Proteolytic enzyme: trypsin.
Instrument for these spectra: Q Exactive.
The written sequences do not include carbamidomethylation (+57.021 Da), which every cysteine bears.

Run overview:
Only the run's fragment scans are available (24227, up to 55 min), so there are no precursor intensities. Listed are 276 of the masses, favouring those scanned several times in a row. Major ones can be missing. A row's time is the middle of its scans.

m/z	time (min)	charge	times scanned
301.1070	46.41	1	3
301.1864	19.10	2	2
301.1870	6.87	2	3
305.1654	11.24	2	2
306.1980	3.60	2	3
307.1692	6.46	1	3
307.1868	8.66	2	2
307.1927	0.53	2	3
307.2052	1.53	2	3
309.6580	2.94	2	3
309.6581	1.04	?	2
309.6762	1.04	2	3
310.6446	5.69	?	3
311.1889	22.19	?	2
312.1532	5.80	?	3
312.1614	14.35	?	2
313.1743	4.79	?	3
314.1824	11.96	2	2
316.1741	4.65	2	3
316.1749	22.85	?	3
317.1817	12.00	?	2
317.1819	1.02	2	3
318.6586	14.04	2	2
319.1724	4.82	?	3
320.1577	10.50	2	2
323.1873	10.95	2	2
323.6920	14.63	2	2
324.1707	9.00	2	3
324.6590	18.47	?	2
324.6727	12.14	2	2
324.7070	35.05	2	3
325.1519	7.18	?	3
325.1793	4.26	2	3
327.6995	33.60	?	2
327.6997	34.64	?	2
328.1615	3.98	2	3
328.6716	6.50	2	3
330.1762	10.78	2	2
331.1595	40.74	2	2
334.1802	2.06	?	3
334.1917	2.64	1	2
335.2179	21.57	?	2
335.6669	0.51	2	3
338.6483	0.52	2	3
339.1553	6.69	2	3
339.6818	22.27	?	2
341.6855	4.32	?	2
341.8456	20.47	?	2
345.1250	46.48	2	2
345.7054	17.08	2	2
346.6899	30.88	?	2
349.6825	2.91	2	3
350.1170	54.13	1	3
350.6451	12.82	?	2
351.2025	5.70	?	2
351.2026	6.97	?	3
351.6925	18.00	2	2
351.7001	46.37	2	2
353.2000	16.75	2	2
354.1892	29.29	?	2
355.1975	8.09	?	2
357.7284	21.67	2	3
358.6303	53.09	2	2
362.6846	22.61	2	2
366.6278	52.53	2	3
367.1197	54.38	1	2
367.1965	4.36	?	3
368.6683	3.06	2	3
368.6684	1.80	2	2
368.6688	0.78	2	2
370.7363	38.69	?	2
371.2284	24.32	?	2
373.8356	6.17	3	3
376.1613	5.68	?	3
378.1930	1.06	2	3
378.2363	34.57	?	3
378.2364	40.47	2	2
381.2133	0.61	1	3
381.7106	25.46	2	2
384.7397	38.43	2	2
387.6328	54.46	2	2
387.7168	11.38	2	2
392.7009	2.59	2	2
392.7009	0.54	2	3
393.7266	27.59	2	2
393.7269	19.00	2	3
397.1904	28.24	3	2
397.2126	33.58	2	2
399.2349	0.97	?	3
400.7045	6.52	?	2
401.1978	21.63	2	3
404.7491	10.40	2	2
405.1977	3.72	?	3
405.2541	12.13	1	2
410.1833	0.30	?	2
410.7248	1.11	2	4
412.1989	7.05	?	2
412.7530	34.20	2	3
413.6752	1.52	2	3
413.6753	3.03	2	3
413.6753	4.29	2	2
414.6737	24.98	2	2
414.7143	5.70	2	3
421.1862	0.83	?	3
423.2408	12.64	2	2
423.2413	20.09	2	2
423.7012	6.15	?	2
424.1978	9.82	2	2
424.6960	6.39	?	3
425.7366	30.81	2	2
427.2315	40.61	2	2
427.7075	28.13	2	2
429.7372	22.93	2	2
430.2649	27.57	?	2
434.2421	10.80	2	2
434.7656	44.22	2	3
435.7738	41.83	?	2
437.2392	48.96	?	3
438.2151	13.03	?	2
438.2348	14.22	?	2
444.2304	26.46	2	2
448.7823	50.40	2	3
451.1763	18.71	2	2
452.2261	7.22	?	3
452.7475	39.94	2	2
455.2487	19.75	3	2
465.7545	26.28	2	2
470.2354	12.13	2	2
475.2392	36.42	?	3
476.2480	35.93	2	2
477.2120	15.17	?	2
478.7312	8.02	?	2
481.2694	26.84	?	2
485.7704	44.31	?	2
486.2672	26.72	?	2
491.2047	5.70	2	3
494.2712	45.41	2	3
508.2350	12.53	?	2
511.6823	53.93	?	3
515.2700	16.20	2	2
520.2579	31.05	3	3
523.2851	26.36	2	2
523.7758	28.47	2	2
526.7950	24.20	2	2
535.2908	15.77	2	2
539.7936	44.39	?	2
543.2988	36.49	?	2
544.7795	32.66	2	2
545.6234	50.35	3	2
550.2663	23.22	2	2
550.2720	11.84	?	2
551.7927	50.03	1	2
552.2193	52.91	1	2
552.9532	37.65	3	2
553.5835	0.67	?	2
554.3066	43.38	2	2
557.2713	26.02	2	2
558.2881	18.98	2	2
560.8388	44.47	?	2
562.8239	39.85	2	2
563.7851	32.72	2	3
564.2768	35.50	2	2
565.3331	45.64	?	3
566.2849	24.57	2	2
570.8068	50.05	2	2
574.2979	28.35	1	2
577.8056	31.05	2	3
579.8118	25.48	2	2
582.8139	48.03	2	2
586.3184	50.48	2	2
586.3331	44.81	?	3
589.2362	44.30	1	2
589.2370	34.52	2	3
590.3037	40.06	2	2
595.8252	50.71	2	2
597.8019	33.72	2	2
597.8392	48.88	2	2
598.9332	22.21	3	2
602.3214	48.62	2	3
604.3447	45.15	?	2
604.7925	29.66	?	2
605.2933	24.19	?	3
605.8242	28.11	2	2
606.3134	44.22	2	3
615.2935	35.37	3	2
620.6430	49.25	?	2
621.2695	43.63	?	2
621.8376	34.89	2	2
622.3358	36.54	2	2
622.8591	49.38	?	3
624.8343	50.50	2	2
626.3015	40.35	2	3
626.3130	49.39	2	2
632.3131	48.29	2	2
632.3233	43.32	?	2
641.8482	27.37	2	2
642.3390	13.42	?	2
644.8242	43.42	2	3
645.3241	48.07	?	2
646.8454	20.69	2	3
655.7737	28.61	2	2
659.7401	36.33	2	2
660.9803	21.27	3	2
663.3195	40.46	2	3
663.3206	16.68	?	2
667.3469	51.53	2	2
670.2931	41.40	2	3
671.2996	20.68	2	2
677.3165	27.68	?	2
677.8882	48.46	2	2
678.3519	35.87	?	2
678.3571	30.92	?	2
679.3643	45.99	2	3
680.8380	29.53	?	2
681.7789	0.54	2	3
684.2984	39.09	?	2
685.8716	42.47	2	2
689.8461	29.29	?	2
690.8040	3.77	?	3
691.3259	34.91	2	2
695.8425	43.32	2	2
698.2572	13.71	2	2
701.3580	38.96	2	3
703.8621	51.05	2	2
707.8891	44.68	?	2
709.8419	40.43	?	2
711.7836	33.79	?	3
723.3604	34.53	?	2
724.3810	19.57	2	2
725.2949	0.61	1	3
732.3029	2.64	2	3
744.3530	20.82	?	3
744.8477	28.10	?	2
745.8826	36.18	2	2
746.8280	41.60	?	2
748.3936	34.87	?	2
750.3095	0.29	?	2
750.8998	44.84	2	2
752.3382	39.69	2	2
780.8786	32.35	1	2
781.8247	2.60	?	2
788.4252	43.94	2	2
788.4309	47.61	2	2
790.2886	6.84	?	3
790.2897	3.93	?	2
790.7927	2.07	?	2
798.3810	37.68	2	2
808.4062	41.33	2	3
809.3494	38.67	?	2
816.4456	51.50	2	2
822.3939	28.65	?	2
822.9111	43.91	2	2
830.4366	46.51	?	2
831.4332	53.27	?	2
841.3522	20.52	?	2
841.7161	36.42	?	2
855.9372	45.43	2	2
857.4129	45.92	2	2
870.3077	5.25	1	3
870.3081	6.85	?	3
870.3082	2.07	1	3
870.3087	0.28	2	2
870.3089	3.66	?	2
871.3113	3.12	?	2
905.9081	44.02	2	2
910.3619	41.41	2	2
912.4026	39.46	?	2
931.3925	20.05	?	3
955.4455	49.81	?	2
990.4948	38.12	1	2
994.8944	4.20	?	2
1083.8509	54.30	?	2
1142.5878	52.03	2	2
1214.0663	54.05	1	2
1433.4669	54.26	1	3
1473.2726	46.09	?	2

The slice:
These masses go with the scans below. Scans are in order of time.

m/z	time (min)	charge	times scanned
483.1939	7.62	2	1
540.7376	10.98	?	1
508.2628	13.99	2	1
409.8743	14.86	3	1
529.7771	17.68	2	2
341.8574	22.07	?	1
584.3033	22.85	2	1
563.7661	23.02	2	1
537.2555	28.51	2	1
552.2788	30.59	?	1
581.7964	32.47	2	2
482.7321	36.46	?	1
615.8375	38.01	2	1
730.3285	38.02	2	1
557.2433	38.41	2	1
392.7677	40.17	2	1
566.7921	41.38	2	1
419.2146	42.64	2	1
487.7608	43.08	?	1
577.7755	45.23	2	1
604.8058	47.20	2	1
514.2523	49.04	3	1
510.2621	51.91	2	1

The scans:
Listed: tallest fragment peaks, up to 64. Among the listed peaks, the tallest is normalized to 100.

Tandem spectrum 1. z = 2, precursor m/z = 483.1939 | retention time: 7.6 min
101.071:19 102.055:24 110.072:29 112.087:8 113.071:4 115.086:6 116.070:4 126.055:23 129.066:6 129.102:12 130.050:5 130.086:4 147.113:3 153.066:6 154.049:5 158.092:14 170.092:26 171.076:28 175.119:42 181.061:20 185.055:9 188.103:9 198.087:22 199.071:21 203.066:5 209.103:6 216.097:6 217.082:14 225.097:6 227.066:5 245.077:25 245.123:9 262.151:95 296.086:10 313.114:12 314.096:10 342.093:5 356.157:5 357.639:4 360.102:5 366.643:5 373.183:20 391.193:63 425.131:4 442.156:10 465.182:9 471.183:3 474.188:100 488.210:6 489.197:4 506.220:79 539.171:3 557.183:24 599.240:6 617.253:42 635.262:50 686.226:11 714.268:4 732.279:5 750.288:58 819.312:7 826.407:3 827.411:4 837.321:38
Likeliest peptide: QSDEDESR
Certainty: very high
Runners-up: -
Fragment assignments: 175.119 (y1), 262.151 (y2), 391.193 (y3), 506.220 (y4), 635.262 (y5), 750.288 (y6), 837.321 (y7), 216.097 (b2), 158.092 (y1-NH3), 245.123 (y2-NH3), 373.183 (y3-H2O), 488.210 (y4-H2O), 489.197 (y4-NH3), 617.253 (y5-H2O), 732.279 (y6-H2O), 366.643 (y6-H2O²⁺), 819.312 (y7-H2O), 198.087 (b2-H2O), 199.071 (b2-NH3), 313.114 (b3-H2O), 314.096 (b3-NH3), 442.156 (b4-H2O), 557.183 (b5-H2O), 686.226 (b6-H2O), 101.071 (a1), 188.103 (a2), 474.188 (precursor-H2O²⁺), 185.055 (int SD-H2O), 203.066 (int SD), 217.082 (int ES), 227.066 (int DE-H2O), 245.077 (int DE), 342.093 (int DED-H2O), 360.102 (int DED), 102.055 (E immonium), 112.087 (R-NH3 immonium)

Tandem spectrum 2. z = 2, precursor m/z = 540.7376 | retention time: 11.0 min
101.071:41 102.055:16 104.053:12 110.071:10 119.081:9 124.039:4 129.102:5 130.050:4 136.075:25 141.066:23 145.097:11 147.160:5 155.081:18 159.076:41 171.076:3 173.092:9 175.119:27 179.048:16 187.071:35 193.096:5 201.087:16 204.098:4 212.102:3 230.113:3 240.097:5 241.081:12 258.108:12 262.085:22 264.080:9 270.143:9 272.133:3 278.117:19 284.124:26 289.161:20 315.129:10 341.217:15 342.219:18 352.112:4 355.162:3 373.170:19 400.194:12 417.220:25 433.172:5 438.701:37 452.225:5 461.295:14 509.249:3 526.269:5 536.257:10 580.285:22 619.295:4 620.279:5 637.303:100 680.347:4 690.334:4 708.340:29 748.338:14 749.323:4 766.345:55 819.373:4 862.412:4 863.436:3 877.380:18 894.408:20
Likeliest peptide: GEQEGYQNR
Certainty: very high
Runners-up: -
Fragment assignments: 175.119 (y1), 289.161 (y2), 417.220 (y3), 580.285 (y4), 637.303 (y5), 766.345 (y6), 894.408 (y7), 187.071 (b2), 315.129 (b3), 272.133 (y2-NH3), 400.194 (y3-NH3), 620.279 (y5-NH3), 748.338 (y6-H2O), 749.323 (y6-NH3), 877.380 (y7-NH3), 438.701 (y7-H2O²⁺), 159.076 (a2), 230.113 (int EQ-CO), 240.097 (int EQ-H2O), 258.108 (int EQ), 101.071 (Q immonium), 102.055 (E immonium), 136.075 (Y immonium)

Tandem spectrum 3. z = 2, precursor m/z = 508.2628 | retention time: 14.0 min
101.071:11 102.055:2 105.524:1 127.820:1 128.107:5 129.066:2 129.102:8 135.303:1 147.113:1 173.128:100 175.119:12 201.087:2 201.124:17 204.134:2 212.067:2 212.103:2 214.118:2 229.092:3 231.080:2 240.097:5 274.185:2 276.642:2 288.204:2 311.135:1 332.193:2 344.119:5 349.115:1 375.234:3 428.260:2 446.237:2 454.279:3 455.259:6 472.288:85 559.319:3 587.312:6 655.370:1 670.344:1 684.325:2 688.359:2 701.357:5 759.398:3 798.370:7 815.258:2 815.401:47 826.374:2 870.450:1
Likeliest peptide: TVNNDPTVR
Certainty: very high
Runners-up: -
Fragment assignments: 175.119 (y1), 274.185 (y2), 375.234 (y3), 472.288 (y4), 587.312 (y5), 701.357 (y6), 815.401 (y7), 201.124 (b2), 454.279 (y4-H2O), 455.259 (y4-NH3), 684.325 (y6-NH3), 798.370 (y7-NH3), 173.128 (a2), 214.118 (int VN), 229.092 (int NN), 344.119 (int NND)

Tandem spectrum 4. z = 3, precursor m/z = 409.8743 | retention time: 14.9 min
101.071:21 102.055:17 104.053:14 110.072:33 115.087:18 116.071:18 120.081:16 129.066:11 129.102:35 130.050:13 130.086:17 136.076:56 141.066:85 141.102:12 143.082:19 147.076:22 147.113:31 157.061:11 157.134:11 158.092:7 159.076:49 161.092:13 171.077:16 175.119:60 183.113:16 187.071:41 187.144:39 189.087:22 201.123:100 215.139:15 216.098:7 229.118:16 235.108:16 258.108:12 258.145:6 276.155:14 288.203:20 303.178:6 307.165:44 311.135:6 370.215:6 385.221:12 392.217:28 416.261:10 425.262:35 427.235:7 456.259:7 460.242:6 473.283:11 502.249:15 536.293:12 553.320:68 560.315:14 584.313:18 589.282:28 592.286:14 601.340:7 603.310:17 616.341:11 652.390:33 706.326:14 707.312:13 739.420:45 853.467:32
Likeliest peptide: ADSTNSVQHIR
Certainty: very high
Runners-up: -
Fragment assignments: 175.119 (y1), 288.203 (y2), 425.262 (y3), 553.320 (y4), 652.390 (y5), 739.420 (y6), 370.215 (y6²⁺), 853.467 (y7), 427.235 (y7²⁺), 187.071 (b2), 158.092 (y1-NH3), 536.293 (y4-NH3), 159.076 (a2), 101.071 (Q immonium), 110.072 (H immonium)

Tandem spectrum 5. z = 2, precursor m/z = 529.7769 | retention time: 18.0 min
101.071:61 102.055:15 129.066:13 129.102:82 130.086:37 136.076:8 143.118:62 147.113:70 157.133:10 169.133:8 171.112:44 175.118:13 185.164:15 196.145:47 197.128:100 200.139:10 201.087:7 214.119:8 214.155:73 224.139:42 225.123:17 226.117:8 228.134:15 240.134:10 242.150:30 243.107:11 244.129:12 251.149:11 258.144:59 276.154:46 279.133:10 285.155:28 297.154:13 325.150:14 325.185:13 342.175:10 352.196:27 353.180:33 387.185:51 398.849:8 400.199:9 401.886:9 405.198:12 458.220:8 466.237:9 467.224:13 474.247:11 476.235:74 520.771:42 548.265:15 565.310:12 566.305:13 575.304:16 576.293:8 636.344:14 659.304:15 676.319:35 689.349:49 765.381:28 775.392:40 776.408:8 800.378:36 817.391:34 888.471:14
Likeliest peptide: QLQNVAEEK
Certainty: very high
Runners-up: -
Fragment assignments: 147.113 (y1), 276.154 (y2), 405.198 (y3), 476.235 (y4), 575.304 (y5), 689.349 (y6), 242.150 (b2), 129.102 (y1-H2O), 130.086 (y1-NH3), 258.144 (y2-H2O), 387.185 (y3-H2O), 458.220 (y4-H2O), 800.378 (y7-NH3), 400.199 (y7-H2O²⁺), 224.139 (b2-H2O), 225.123 (b2-NH3), 352.196 (b3-H2O), 353.180 (b3-NH3), 466.237 (b4-H2O), 467.224 (b4-NH3), 565.310 (b5-H2O), 636.344 (b6-H2O), 101.071 (a1), 214.155 (a2), 520.771 (precursor-H2O²⁺), 143.118 (int VA-CO), 171.112 (int VA), 201.087 (int AE), 214.119 (int NV), 243.107 (int QN), 285.155 (int NVA), 342.175 (int QNV), 102.055 (E immonium)

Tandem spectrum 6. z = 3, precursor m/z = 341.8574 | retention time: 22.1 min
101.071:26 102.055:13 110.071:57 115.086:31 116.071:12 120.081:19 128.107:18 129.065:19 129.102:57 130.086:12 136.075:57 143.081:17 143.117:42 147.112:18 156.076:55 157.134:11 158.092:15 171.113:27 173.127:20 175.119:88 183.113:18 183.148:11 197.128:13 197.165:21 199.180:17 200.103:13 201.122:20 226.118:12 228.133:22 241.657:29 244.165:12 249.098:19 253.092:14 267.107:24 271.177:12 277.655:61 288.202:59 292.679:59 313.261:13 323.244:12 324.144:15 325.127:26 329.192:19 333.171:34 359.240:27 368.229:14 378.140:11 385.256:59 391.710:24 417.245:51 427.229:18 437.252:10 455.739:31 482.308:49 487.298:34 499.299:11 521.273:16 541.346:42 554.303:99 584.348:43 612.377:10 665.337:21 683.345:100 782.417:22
Likeliest peptide: LGAVEHEIR
Certainty: very high
Runners-up: -
Fragment assignments: 175.119 (y1), 288.202 (y2), 417.245 (y3), 554.303 (y4), 277.655 (y4²⁺), 683.345 (y5), 782.417 (y6), 391.710 (y6²⁺), 427.229 (y7²⁺), 455.739 (y8²⁺), 171.113 (b2), 158.092 (y1-NH3), 271.177 (y2-NH3), 665.337 (y5-H2O), 333.171 (y5-H2O²⁺), 143.117 (a2), 101.071 (int GA-CO), 129.065 (int GA), 228.133 (int GAV), 249.098 (int EH-H2O), 267.107 (int EH), 102.055 (E immonium), 110.071 (H immonium)

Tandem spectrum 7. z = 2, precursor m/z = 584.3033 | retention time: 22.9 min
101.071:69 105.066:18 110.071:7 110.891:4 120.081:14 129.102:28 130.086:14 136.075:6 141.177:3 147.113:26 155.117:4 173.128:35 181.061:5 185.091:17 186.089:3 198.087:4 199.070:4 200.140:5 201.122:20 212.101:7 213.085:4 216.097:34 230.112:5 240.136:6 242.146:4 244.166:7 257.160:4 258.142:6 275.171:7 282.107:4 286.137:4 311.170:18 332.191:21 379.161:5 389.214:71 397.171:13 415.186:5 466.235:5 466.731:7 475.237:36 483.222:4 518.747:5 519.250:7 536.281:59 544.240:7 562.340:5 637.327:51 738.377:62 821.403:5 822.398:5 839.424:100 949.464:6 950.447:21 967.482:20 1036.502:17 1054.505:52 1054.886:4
Likeliest peptide: ISQTTTFGGQK
Certainty: very high
Runners-up: -
Fragment assignments: 147.113 (y1), 275.171 (y2), 332.191 (y3), 389.214 (y4), 536.281 (y5), 637.327 (y6), 738.377 (y7), 839.424 (y8), 967.482 (y9), 1054.505 (y10), 201.122 (b2), 129.102 (y1-H2O), 130.086 (y1-NH3), 257.160 (y2-H2O), 258.142 (y2-NH3), 519.250 (y5-NH3), 822.398 (y8-NH3), 949.464 (y9-H2O), 950.447 (y9-NH3), 475.237 (y9-H2O²⁺), 1036.502 (y10-H2O), 311.170 (b3-H2O), 173.128 (a2), 198.087 (int SQ-H2O), 212.101 (int QT-H2O), 216.097 (int SQ), 230.112 (int QT), 101.071 (Q immonium), 120.081 (F immonium)

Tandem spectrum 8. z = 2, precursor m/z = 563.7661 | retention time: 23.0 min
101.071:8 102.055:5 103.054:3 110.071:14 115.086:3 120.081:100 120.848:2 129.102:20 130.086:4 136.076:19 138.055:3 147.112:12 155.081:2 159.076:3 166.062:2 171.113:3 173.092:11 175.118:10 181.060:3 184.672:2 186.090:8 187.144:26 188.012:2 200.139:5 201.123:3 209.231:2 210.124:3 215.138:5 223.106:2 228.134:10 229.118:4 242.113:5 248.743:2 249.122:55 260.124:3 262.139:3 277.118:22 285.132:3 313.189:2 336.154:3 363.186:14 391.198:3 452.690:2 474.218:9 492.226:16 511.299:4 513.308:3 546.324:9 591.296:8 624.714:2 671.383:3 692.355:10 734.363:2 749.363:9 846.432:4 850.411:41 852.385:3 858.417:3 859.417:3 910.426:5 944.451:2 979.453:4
Likeliest peptide: FETGTVETDK
Certainty: very high
Runners-up: -
Fragment assignments: 147.112 (y1), 262.139 (y2), 363.186 (y3), 492.226 (y4), 591.296 (y5), 749.363 (y7), 850.411 (y8), 979.453 (y9), 277.118 (b2), 129.102 (y1-H2O), 130.086 (y1-NH3), 474.218 (y4-H2O), 249.122 (a2), 159.076 (int TG), 201.123 (int TV), 229.118 (int VE), 242.113 (int TGT-H2O), 260.124 (int TGT), 102.055 (E immonium), 120.081 (F immonium)

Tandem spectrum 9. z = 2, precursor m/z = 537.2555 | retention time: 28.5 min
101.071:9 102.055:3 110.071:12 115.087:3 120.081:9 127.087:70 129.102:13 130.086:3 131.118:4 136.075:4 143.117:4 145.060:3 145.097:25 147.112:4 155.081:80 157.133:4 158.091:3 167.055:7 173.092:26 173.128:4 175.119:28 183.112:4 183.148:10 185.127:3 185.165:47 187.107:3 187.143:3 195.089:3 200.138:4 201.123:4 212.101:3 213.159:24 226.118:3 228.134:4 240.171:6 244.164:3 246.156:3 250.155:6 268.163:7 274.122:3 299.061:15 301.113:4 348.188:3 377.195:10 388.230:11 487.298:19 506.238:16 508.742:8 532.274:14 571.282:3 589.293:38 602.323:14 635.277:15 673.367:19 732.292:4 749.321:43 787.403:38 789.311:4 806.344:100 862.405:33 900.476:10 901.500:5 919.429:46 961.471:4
Likeliest peptide: GPLGNEEMAR
Certainty: very high
Runners-up: -
Fragment assignments: 175.119 (y1), 246.156 (y2), 377.195 (y3), 506.238 (y4), 635.277 (y5), 749.321 (y6), 806.344 (y7), 919.429 (y8), 508.742 (y9²⁺), 155.081 (b2), 268.163 (b3), 158.091 (y1-NH3), 732.292 (y6-NH3), 789.311 (y7-NH3), 250.155 (b3-H2O), 127.087 (a2), 240.171 (a3), 301.113 (int GNE), 102.055 (E immonium)

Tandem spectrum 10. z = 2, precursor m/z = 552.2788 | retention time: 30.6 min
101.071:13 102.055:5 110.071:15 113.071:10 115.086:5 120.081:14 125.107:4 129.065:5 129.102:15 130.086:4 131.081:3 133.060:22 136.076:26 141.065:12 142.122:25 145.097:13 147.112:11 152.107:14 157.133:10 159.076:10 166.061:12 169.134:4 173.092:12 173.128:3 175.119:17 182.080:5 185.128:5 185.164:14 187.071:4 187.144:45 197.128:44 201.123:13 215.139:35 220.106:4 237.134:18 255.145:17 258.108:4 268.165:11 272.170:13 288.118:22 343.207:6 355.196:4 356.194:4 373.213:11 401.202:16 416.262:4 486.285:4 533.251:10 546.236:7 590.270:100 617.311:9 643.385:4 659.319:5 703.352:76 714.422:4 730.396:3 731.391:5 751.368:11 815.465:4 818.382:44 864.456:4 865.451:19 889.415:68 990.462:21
Likeliest peptide: LTADIGCTPR
Certainty: very high
Runners-up: -
Fragment assignments: 175.119 (y1), 272.170 (y2), 533.251 (y4), 590.270 (y5), 703.352 (y6), 818.382 (y7), 889.415 (y8), 990.462 (y9), 215.139 (b2), 401.202 (b4), 255.145 (y2-NH3), 356.194 (y3-NH3), 197.128 (b2-H2O), 268.165 (b3-H2O), 187.144 (a2), 145.097 (int TA-CO), 159.076 (int AD-CO), 173.092 (int TA), 187.071 (int AD), 288.118 (int TAD)

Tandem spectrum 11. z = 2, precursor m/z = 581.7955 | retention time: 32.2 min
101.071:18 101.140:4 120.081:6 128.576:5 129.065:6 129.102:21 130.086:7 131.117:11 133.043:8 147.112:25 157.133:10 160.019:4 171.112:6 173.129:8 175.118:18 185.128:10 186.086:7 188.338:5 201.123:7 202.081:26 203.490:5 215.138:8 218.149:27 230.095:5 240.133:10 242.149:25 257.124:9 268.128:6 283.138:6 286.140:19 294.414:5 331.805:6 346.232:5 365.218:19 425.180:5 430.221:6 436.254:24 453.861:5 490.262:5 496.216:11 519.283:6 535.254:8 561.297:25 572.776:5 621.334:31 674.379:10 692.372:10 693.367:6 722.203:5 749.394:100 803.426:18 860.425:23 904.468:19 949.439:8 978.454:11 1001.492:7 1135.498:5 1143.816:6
Likeliest peptide: GDLQGAGQAFAK
Certainty: very high
Runners-up: -
Fragment assignments: 147.112 (y1), 218.149 (y2), 365.218 (y3), 436.254 (y4), 621.334 (y6), 692.372 (y7), 749.394 (y8), 286.140 (b3), 129.102 (y1-H2O), 130.086 (y1-NH3), 201.123 (y2-NH3), 860.425 (y9-NH3), 268.128 (b3-H2O), 129.065 (int GA), 186.086 (int QG), 242.149 (int LQ), 257.124 (int QGA), 101.071 (Q immonium), 120.081 (F immonium)

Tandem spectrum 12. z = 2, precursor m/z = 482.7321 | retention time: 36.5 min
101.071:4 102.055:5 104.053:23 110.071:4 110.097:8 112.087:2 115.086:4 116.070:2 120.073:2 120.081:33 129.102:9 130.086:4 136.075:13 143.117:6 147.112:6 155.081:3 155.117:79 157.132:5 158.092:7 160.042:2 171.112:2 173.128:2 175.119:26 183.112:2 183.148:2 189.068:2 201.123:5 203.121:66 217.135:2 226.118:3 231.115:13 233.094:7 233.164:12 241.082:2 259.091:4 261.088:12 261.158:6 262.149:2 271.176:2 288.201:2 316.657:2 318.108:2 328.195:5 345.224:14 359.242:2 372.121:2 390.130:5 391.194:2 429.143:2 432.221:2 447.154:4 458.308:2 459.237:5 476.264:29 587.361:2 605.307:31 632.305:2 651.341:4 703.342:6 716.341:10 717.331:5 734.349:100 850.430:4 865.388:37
Likeliest peptide: VMEEMGLR
Certainty: very high
Runners-up: -
Fragment assignments: 175.119 (y1), 288.201 (y2), 345.224 (y3), 476.264 (y4), 605.307 (y5), 734.349 (y6), 865.388 (y7), 231.115 (b2), 158.092 (y1-NH3), 271.176 (y2-NH3), 328.195 (y3-NH3), 459.237 (y4-NH3), 716.341 (y6-H2O), 203.121 (a2), 143.117 (int GL-CO), 171.112 (int GL), 189.068 (int MG), 233.094 (int ME-CO), 241.082 (int EE-H2O), 259.091 (int EE), 261.088 (int ME), 372.121 (int MEE-H2O), 390.130 (int MEE), 447.154 (int EEMG), 102.055 (E immonium), 104.053 (M immonium), 112.087 (R-NH3 immonium)

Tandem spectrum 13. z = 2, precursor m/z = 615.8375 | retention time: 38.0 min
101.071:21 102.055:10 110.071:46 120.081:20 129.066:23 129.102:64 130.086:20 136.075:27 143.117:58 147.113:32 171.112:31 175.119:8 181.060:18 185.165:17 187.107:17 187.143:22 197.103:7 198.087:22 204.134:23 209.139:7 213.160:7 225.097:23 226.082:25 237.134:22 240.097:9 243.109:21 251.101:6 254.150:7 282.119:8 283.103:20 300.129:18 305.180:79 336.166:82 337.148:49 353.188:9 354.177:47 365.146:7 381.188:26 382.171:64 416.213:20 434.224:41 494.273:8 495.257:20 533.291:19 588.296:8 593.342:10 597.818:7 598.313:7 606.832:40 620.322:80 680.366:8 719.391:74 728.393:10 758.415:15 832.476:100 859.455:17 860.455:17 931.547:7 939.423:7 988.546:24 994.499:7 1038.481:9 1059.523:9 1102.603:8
Likeliest peptide: QNGVLVSVETGK
Certainty: very high
Runners-up: -
Fragment assignments: 147.113 (y1), 204.134 (y2), 305.180 (y3), 434.224 (y4), 533.291 (y5), 620.322 (y6), 719.391 (y7), 832.476 (y8), 931.547 (y9), 1102.603 (y11), 243.109 (b2), 300.129 (b3), 129.102 (y1-H2O), 130.086 (y1-NH3), 187.107 (y2-NH3), 416.213 (y4-H2O), 225.097 (b2-H2O), 226.082 (b2-NH3), 282.119 (b3-H2O), 283.103 (b3-NH3), 381.188 (b4-H2O), 382.171 (b4-NH3), 494.273 (b5-H2O), 495.257 (b5-NH3), 593.342 (b6-H2O), 680.366 (b7-H2O), 101.071 (a1), 606.832 (precursor-H2O²⁺), 185.165 (int VL-CO), 213.160 (int VL), 102.055 (E immonium)

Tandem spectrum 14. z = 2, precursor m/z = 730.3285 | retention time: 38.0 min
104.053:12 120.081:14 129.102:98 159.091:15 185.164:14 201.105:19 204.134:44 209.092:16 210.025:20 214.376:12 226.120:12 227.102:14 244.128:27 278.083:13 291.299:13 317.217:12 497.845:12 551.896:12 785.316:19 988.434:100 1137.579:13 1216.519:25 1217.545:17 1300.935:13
Likeliest peptide: KDPMPDAAEWDGK
Certainty: high
Runners-up: -
Fragment assignments: 204.134 (y2), 988.434 (y9), 1216.519 (y11), 244.128 (b2), 129.102 (y1-H2O), 226.120 (b2-H2O), 227.102 (b2-NH3), 104.053 (M immonium), 159.091 (W immonium)

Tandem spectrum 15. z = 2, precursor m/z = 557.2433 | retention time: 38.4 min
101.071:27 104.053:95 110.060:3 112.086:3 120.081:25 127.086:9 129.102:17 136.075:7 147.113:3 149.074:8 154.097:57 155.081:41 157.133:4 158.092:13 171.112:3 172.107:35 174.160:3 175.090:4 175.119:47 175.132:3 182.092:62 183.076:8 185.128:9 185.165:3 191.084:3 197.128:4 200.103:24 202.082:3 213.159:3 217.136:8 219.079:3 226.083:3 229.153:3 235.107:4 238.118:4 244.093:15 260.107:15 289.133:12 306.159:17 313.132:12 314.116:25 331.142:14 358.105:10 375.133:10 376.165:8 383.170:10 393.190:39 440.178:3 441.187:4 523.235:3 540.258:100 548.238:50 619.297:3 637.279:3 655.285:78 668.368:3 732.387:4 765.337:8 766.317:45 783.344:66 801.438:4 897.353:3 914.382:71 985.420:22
Likeliest peptide: QAMQDFSMR
Certainty: very high
Runners-up: -
Fragment assignments: 175.119 (y1), 306.159 (y2), 393.190 (y3), 540.258 (y4), 655.285 (y5), 783.344 (y6), 914.382 (y7), 985.420 (y8), 200.103 (b2), 331.142 (b3), 158.092 (y1-NH3), 289.133 (y2-NH3), 376.165 (y3-NH3), 523.235 (y4-NH3), 637.279 (y5-H2O), 765.337 (y6-H2O), 766.317 (y6-NH3), 383.170 (y6-H2O²⁺), 897.353 (y7-NH3), 182.092 (b2-H2O), 183.076 (b2-NH3), 313.132 (b3-H2O), 314.116 (b3-NH3), 441.187 (b4-H2O), 101.071 (a1), 172.107 (a2), 548.238 (precursor-H2O²⁺), 191.084 (int SM-CO), 219.079 (int SM), 235.107 (int FS), 244.093 (int QD), 260.107 (int MQ), 375.133 (int MQD), 104.053 (M immonium), 112.086 (R-NH3 immonium), 120.081 (F immonium)

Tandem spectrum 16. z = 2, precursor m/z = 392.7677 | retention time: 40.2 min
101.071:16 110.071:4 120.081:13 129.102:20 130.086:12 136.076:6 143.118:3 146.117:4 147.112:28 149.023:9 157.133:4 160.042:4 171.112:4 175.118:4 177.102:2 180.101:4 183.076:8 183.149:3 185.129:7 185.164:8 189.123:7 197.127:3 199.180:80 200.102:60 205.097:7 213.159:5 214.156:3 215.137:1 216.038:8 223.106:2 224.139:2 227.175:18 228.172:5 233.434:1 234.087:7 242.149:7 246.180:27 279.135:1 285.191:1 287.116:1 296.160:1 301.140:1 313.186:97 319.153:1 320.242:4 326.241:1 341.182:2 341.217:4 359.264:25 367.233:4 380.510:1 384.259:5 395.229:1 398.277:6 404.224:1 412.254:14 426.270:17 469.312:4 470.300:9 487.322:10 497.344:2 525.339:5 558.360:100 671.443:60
Likeliest peptide: ILAQLVK
Certainty: high
Runners-up: -
Fragment assignments: 147.112 (y1), 246.180 (y2), 359.264 (y3), 487.322 (y4), 558.360 (y5), 671.443 (y6), 227.175 (b2), 426.270 (b4), 129.102 (y1-H2O), 130.086 (y1-NH3), 469.312 (y4-H2O), 470.300 (y4-NH3), 199.180 (a2), 398.277 (a4), 157.133 (int LA-CO), 185.129 (int LA), 185.164 (int LV-CO), 200.102 (int AQ), 213.159 (int LV), 214.156 (int QL-CO), 242.149 (int QL), 313.186 (int LAQ), 341.217 (int QLV), 412.254 (int AQLV), 101.071 (Q immonium)

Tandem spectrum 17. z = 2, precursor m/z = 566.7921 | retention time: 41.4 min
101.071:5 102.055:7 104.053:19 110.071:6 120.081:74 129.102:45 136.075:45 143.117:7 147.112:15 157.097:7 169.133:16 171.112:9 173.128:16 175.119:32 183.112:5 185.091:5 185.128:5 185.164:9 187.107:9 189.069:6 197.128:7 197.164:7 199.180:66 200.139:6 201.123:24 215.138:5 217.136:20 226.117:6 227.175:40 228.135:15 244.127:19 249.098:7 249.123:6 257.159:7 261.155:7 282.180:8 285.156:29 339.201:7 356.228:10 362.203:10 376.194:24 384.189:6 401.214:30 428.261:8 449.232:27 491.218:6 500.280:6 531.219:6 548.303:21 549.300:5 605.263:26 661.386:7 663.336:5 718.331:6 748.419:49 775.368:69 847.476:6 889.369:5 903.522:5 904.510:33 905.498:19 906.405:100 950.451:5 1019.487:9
Likeliest peptide: ILMGLNDSNR
Certainty: very high
Runners-up: -
Fragment assignments: 175.119 (y1), 376.194 (y3), 491.218 (y4), 605.263 (y5), 775.368 (y7), 906.405 (y8), 1019.487 (y9), 227.175 (b2), 199.180 (a2), 104.053 (M immonium)
Looks chimeric with: GGLGVSIVSTNK (2+, m/z 566.32): 147.112 (y1), 228.135 (b3), 261.155 (y2), 285.156 (b4), 362.203 (y3), 449.232 (y4), 548.303 (y5), 661.386 (y6), 748.419 (y7), 904.510 (y9)

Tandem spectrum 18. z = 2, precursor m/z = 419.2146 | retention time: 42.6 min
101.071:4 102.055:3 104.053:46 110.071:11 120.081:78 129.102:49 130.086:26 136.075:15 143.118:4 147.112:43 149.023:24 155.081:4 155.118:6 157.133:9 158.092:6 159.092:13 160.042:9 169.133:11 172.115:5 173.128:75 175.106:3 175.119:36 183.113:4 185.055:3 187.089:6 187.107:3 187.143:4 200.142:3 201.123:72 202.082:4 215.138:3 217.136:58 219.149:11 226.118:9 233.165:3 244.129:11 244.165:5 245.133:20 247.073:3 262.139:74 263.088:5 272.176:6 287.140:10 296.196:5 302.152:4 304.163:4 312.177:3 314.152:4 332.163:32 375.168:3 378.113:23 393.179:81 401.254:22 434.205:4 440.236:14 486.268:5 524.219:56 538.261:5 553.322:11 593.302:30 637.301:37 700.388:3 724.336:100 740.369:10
Likeliest peptide: ISLMMDK
Certainty: very high
Runners-up: -
Fragment assignments: 147.112 (y1), 262.139 (y2), 393.179 (y3), 524.219 (y4), 637.301 (y5), 724.336 (y6), 201.123 (b2), 129.102 (y1-H2O), 130.086 (y1-NH3), 244.129 (y2-H2O), 375.168 (y3-H2O), 183.113 (b2-H2O), 296.196 (b3-H2O), 173.128 (a2), 217.136 (int LM-CO), 245.133 (int LM), 247.073 (int MD), 263.088 (int MM), 314.152 (int SLM-H2O), 332.163 (int SLM), 378.113 (int MMD), 104.053 (M immonium)

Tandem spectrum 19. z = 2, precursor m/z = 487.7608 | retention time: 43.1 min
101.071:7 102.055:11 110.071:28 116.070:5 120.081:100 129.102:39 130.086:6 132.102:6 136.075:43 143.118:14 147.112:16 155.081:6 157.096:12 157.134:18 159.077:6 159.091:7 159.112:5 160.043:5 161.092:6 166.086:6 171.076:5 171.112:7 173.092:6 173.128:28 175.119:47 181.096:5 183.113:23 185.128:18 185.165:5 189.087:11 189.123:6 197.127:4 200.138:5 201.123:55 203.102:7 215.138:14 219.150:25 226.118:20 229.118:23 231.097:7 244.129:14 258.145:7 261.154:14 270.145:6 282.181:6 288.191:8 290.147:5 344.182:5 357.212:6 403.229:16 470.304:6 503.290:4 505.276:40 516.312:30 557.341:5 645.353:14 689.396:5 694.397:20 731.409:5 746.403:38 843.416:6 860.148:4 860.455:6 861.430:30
Likeliest peptide: LDTELLDR
Certainty: very high
Runners-up: -
Fragment assignments: 175.119 (y1), 290.147 (y2), 403.229 (y3), 516.312 (y4), 645.353 (y5), 746.403 (y6), 861.430 (y7), 229.118 (b2), 843.416 (y7-H2O), 201.123 (a2), 344.182 (int TEL), 102.055 (E immonium)

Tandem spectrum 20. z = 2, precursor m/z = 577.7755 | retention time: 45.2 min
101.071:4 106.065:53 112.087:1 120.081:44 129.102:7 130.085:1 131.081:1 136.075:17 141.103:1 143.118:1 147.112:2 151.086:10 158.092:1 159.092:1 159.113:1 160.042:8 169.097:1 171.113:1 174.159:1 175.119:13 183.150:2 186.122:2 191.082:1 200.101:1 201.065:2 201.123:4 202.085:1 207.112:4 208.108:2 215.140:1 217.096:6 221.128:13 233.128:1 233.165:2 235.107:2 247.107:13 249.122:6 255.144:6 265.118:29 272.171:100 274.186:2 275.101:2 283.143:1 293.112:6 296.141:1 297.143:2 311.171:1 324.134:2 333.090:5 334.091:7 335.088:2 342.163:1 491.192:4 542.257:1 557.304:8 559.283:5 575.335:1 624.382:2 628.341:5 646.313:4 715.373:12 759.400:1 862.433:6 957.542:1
Likeliest peptide: EYFSAGLDPR
Certainty: very high
Runners-up: -
Fragment assignments: 175.119 (y1), 272.171 (y2), 557.304 (y5), 628.341 (y6), 715.373 (y7), 862.433 (y8), 293.112 (b2), 158.092 (y1-NH3), 255.144 (y2-NH3), 275.101 (b2-H2O), 265.118 (a2), 143.118 (int GL-CO), 171.113 (int GL), 207.112 (int FS-CO), 217.096 (int FS-H2O), 235.107 (int FS), 112.087 (R-NH3 immonium), 120.081 (F immonium), 136.075 (Y immonium)

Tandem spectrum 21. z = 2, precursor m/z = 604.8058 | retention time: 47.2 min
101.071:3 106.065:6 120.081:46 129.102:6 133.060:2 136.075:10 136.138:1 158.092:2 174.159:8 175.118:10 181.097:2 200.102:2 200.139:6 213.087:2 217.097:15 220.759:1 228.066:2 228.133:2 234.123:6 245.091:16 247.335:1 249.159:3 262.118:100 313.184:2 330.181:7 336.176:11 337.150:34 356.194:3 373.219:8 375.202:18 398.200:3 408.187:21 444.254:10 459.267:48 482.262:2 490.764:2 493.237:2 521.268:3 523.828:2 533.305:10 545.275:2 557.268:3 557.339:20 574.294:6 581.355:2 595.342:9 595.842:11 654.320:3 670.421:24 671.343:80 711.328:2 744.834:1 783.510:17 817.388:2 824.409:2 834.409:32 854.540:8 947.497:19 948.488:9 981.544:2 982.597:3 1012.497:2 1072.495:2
Likeliest peptide: FNIYPDGGVAR
Certainty: very high
Runners-up: -
Fragment assignments: 175.118 (y1), 459.267 (y5), 574.294 (y6), 671.343 (y7), 336.176 (y7²⁺), 834.409 (y8), 947.497 (y9), 262.118 (b2), 375.202 (b3), 158.092 (y1-NH3), 557.268 (y6-NH3), 654.320 (y7-NH3), 817.388 (y8-NH3), 245.091 (b2-NH3), 234.123 (a2), 200.139 (int NI-CO), 213.087 (int PD), 228.133 (int NI), 120.081 (F immonium), 136.075 (Y immonium)

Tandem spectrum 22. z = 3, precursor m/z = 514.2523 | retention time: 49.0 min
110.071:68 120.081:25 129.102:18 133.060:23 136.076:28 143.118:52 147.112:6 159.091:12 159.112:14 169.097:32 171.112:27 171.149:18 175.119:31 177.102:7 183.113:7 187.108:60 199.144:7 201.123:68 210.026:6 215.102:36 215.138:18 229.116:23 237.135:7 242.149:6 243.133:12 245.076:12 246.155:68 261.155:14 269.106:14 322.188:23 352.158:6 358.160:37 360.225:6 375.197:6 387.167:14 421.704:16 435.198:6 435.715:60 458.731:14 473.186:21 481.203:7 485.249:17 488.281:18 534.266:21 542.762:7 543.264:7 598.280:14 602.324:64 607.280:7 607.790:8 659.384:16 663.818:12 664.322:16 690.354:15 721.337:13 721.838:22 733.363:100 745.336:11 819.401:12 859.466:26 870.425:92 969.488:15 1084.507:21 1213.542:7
Likeliest peptide: VDLEDVHMNIEAR
Certainty: very high
Runners-up: -
Fragment assignments: 175.119 (y1), 246.155 (y2), 375.197 (y3), 488.281 (y4), 602.324 (y5), 733.363 (y6), 870.425 (y7), 435.715 (y7²⁺), 969.488 (y8), 485.249 (y8²⁺), 1084.507 (y9), 542.762 (y9²⁺), 607.280 (y10²⁺), 663.818 (y11²⁺), 721.337 (y12²⁺), 215.102 (b2), 598.280 (y10-H2O²⁺), 187.108 (a2), 201.123 (int DL-CO), 215.138 (int LE-CO), 229.116 (int DL), 237.135 (int VH), 243.133 (int LE), 245.076 (int ED), 269.106 (int HM), 352.158 (int DVH), 358.160 (int DLE), 473.186 (int DLED), 481.203 (int EDVH), 110.071 (H immonium), 543.264 (y9²⁺ isotope), 664.322 (y11²⁺ isotope), 721.838 (y12²⁺ isotope)

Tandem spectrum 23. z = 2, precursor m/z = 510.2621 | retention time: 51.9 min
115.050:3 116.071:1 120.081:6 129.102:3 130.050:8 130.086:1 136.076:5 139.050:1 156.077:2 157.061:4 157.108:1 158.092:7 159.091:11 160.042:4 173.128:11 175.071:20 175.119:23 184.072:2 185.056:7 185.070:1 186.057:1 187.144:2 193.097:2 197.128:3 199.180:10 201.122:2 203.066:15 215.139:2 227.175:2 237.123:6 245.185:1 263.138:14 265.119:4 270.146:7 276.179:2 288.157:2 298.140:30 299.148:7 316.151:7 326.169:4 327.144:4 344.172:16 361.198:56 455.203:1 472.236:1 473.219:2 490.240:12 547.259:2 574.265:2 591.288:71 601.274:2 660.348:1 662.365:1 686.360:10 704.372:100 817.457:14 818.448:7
Likeliest peptide: DSILTEWR
Certainty: very high
Runners-up: -
Fragment assignments: 175.119 (y1), 361.198 (y2), 490.240 (y3), 591.288 (y4), 704.372 (y5), 817.457 (y6), 203.066 (b2), 316.151 (b3), 157.108 (y1-H2O), 158.092 (y1-NH3), 344.172 (y2-NH3), 473.219 (y3-NH3), 574.265 (y4-NH3), 686.360 (y5-H2O), 185.056 (b2-H2O), 298.140 (b3-H2O), 175.071 (a2), 288.157 (a3), 173.128 (int SI-CO), 187.144 (int LT-CO), 197.128 (int LT-H2O), 199.180 (int IL-CO), 201.122 (int SI), 215.139 (int LT), 227.175 (int IL), 159.091 (W immonium), 186.057 (b2-H2O isotope)

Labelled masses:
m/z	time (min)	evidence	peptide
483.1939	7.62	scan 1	QSDEDESR
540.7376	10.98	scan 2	GEQEGYQNR
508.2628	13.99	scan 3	TVNNDPTVR
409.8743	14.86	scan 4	ADSTNSVQHIR
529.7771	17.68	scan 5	QLQNVAEEK
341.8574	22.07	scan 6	LGAVEHEIR
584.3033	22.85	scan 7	ISQTTTFGGQK
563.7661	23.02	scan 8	FETGTVETDK
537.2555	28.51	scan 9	GPLGNEEMAR
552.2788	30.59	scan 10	LTADIGCTPR
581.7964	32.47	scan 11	GDLQGAGQAFAK
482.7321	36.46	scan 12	VMEEMGLR
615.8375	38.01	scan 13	QNGVLVSVETGK
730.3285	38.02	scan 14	KDPMPDAAEWDGK
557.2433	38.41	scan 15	QAMQDFSMR
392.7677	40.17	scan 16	ILAQLVK
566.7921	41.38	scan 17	ILMGLNDSNR
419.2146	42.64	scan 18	ISLMMDK
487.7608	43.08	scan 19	LDTELLDR
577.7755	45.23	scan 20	EYFSAGLDPR
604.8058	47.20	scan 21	FNIYPDGGVAR
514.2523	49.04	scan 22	VDLEDVHMNIEAR
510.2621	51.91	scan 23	DSILTEWR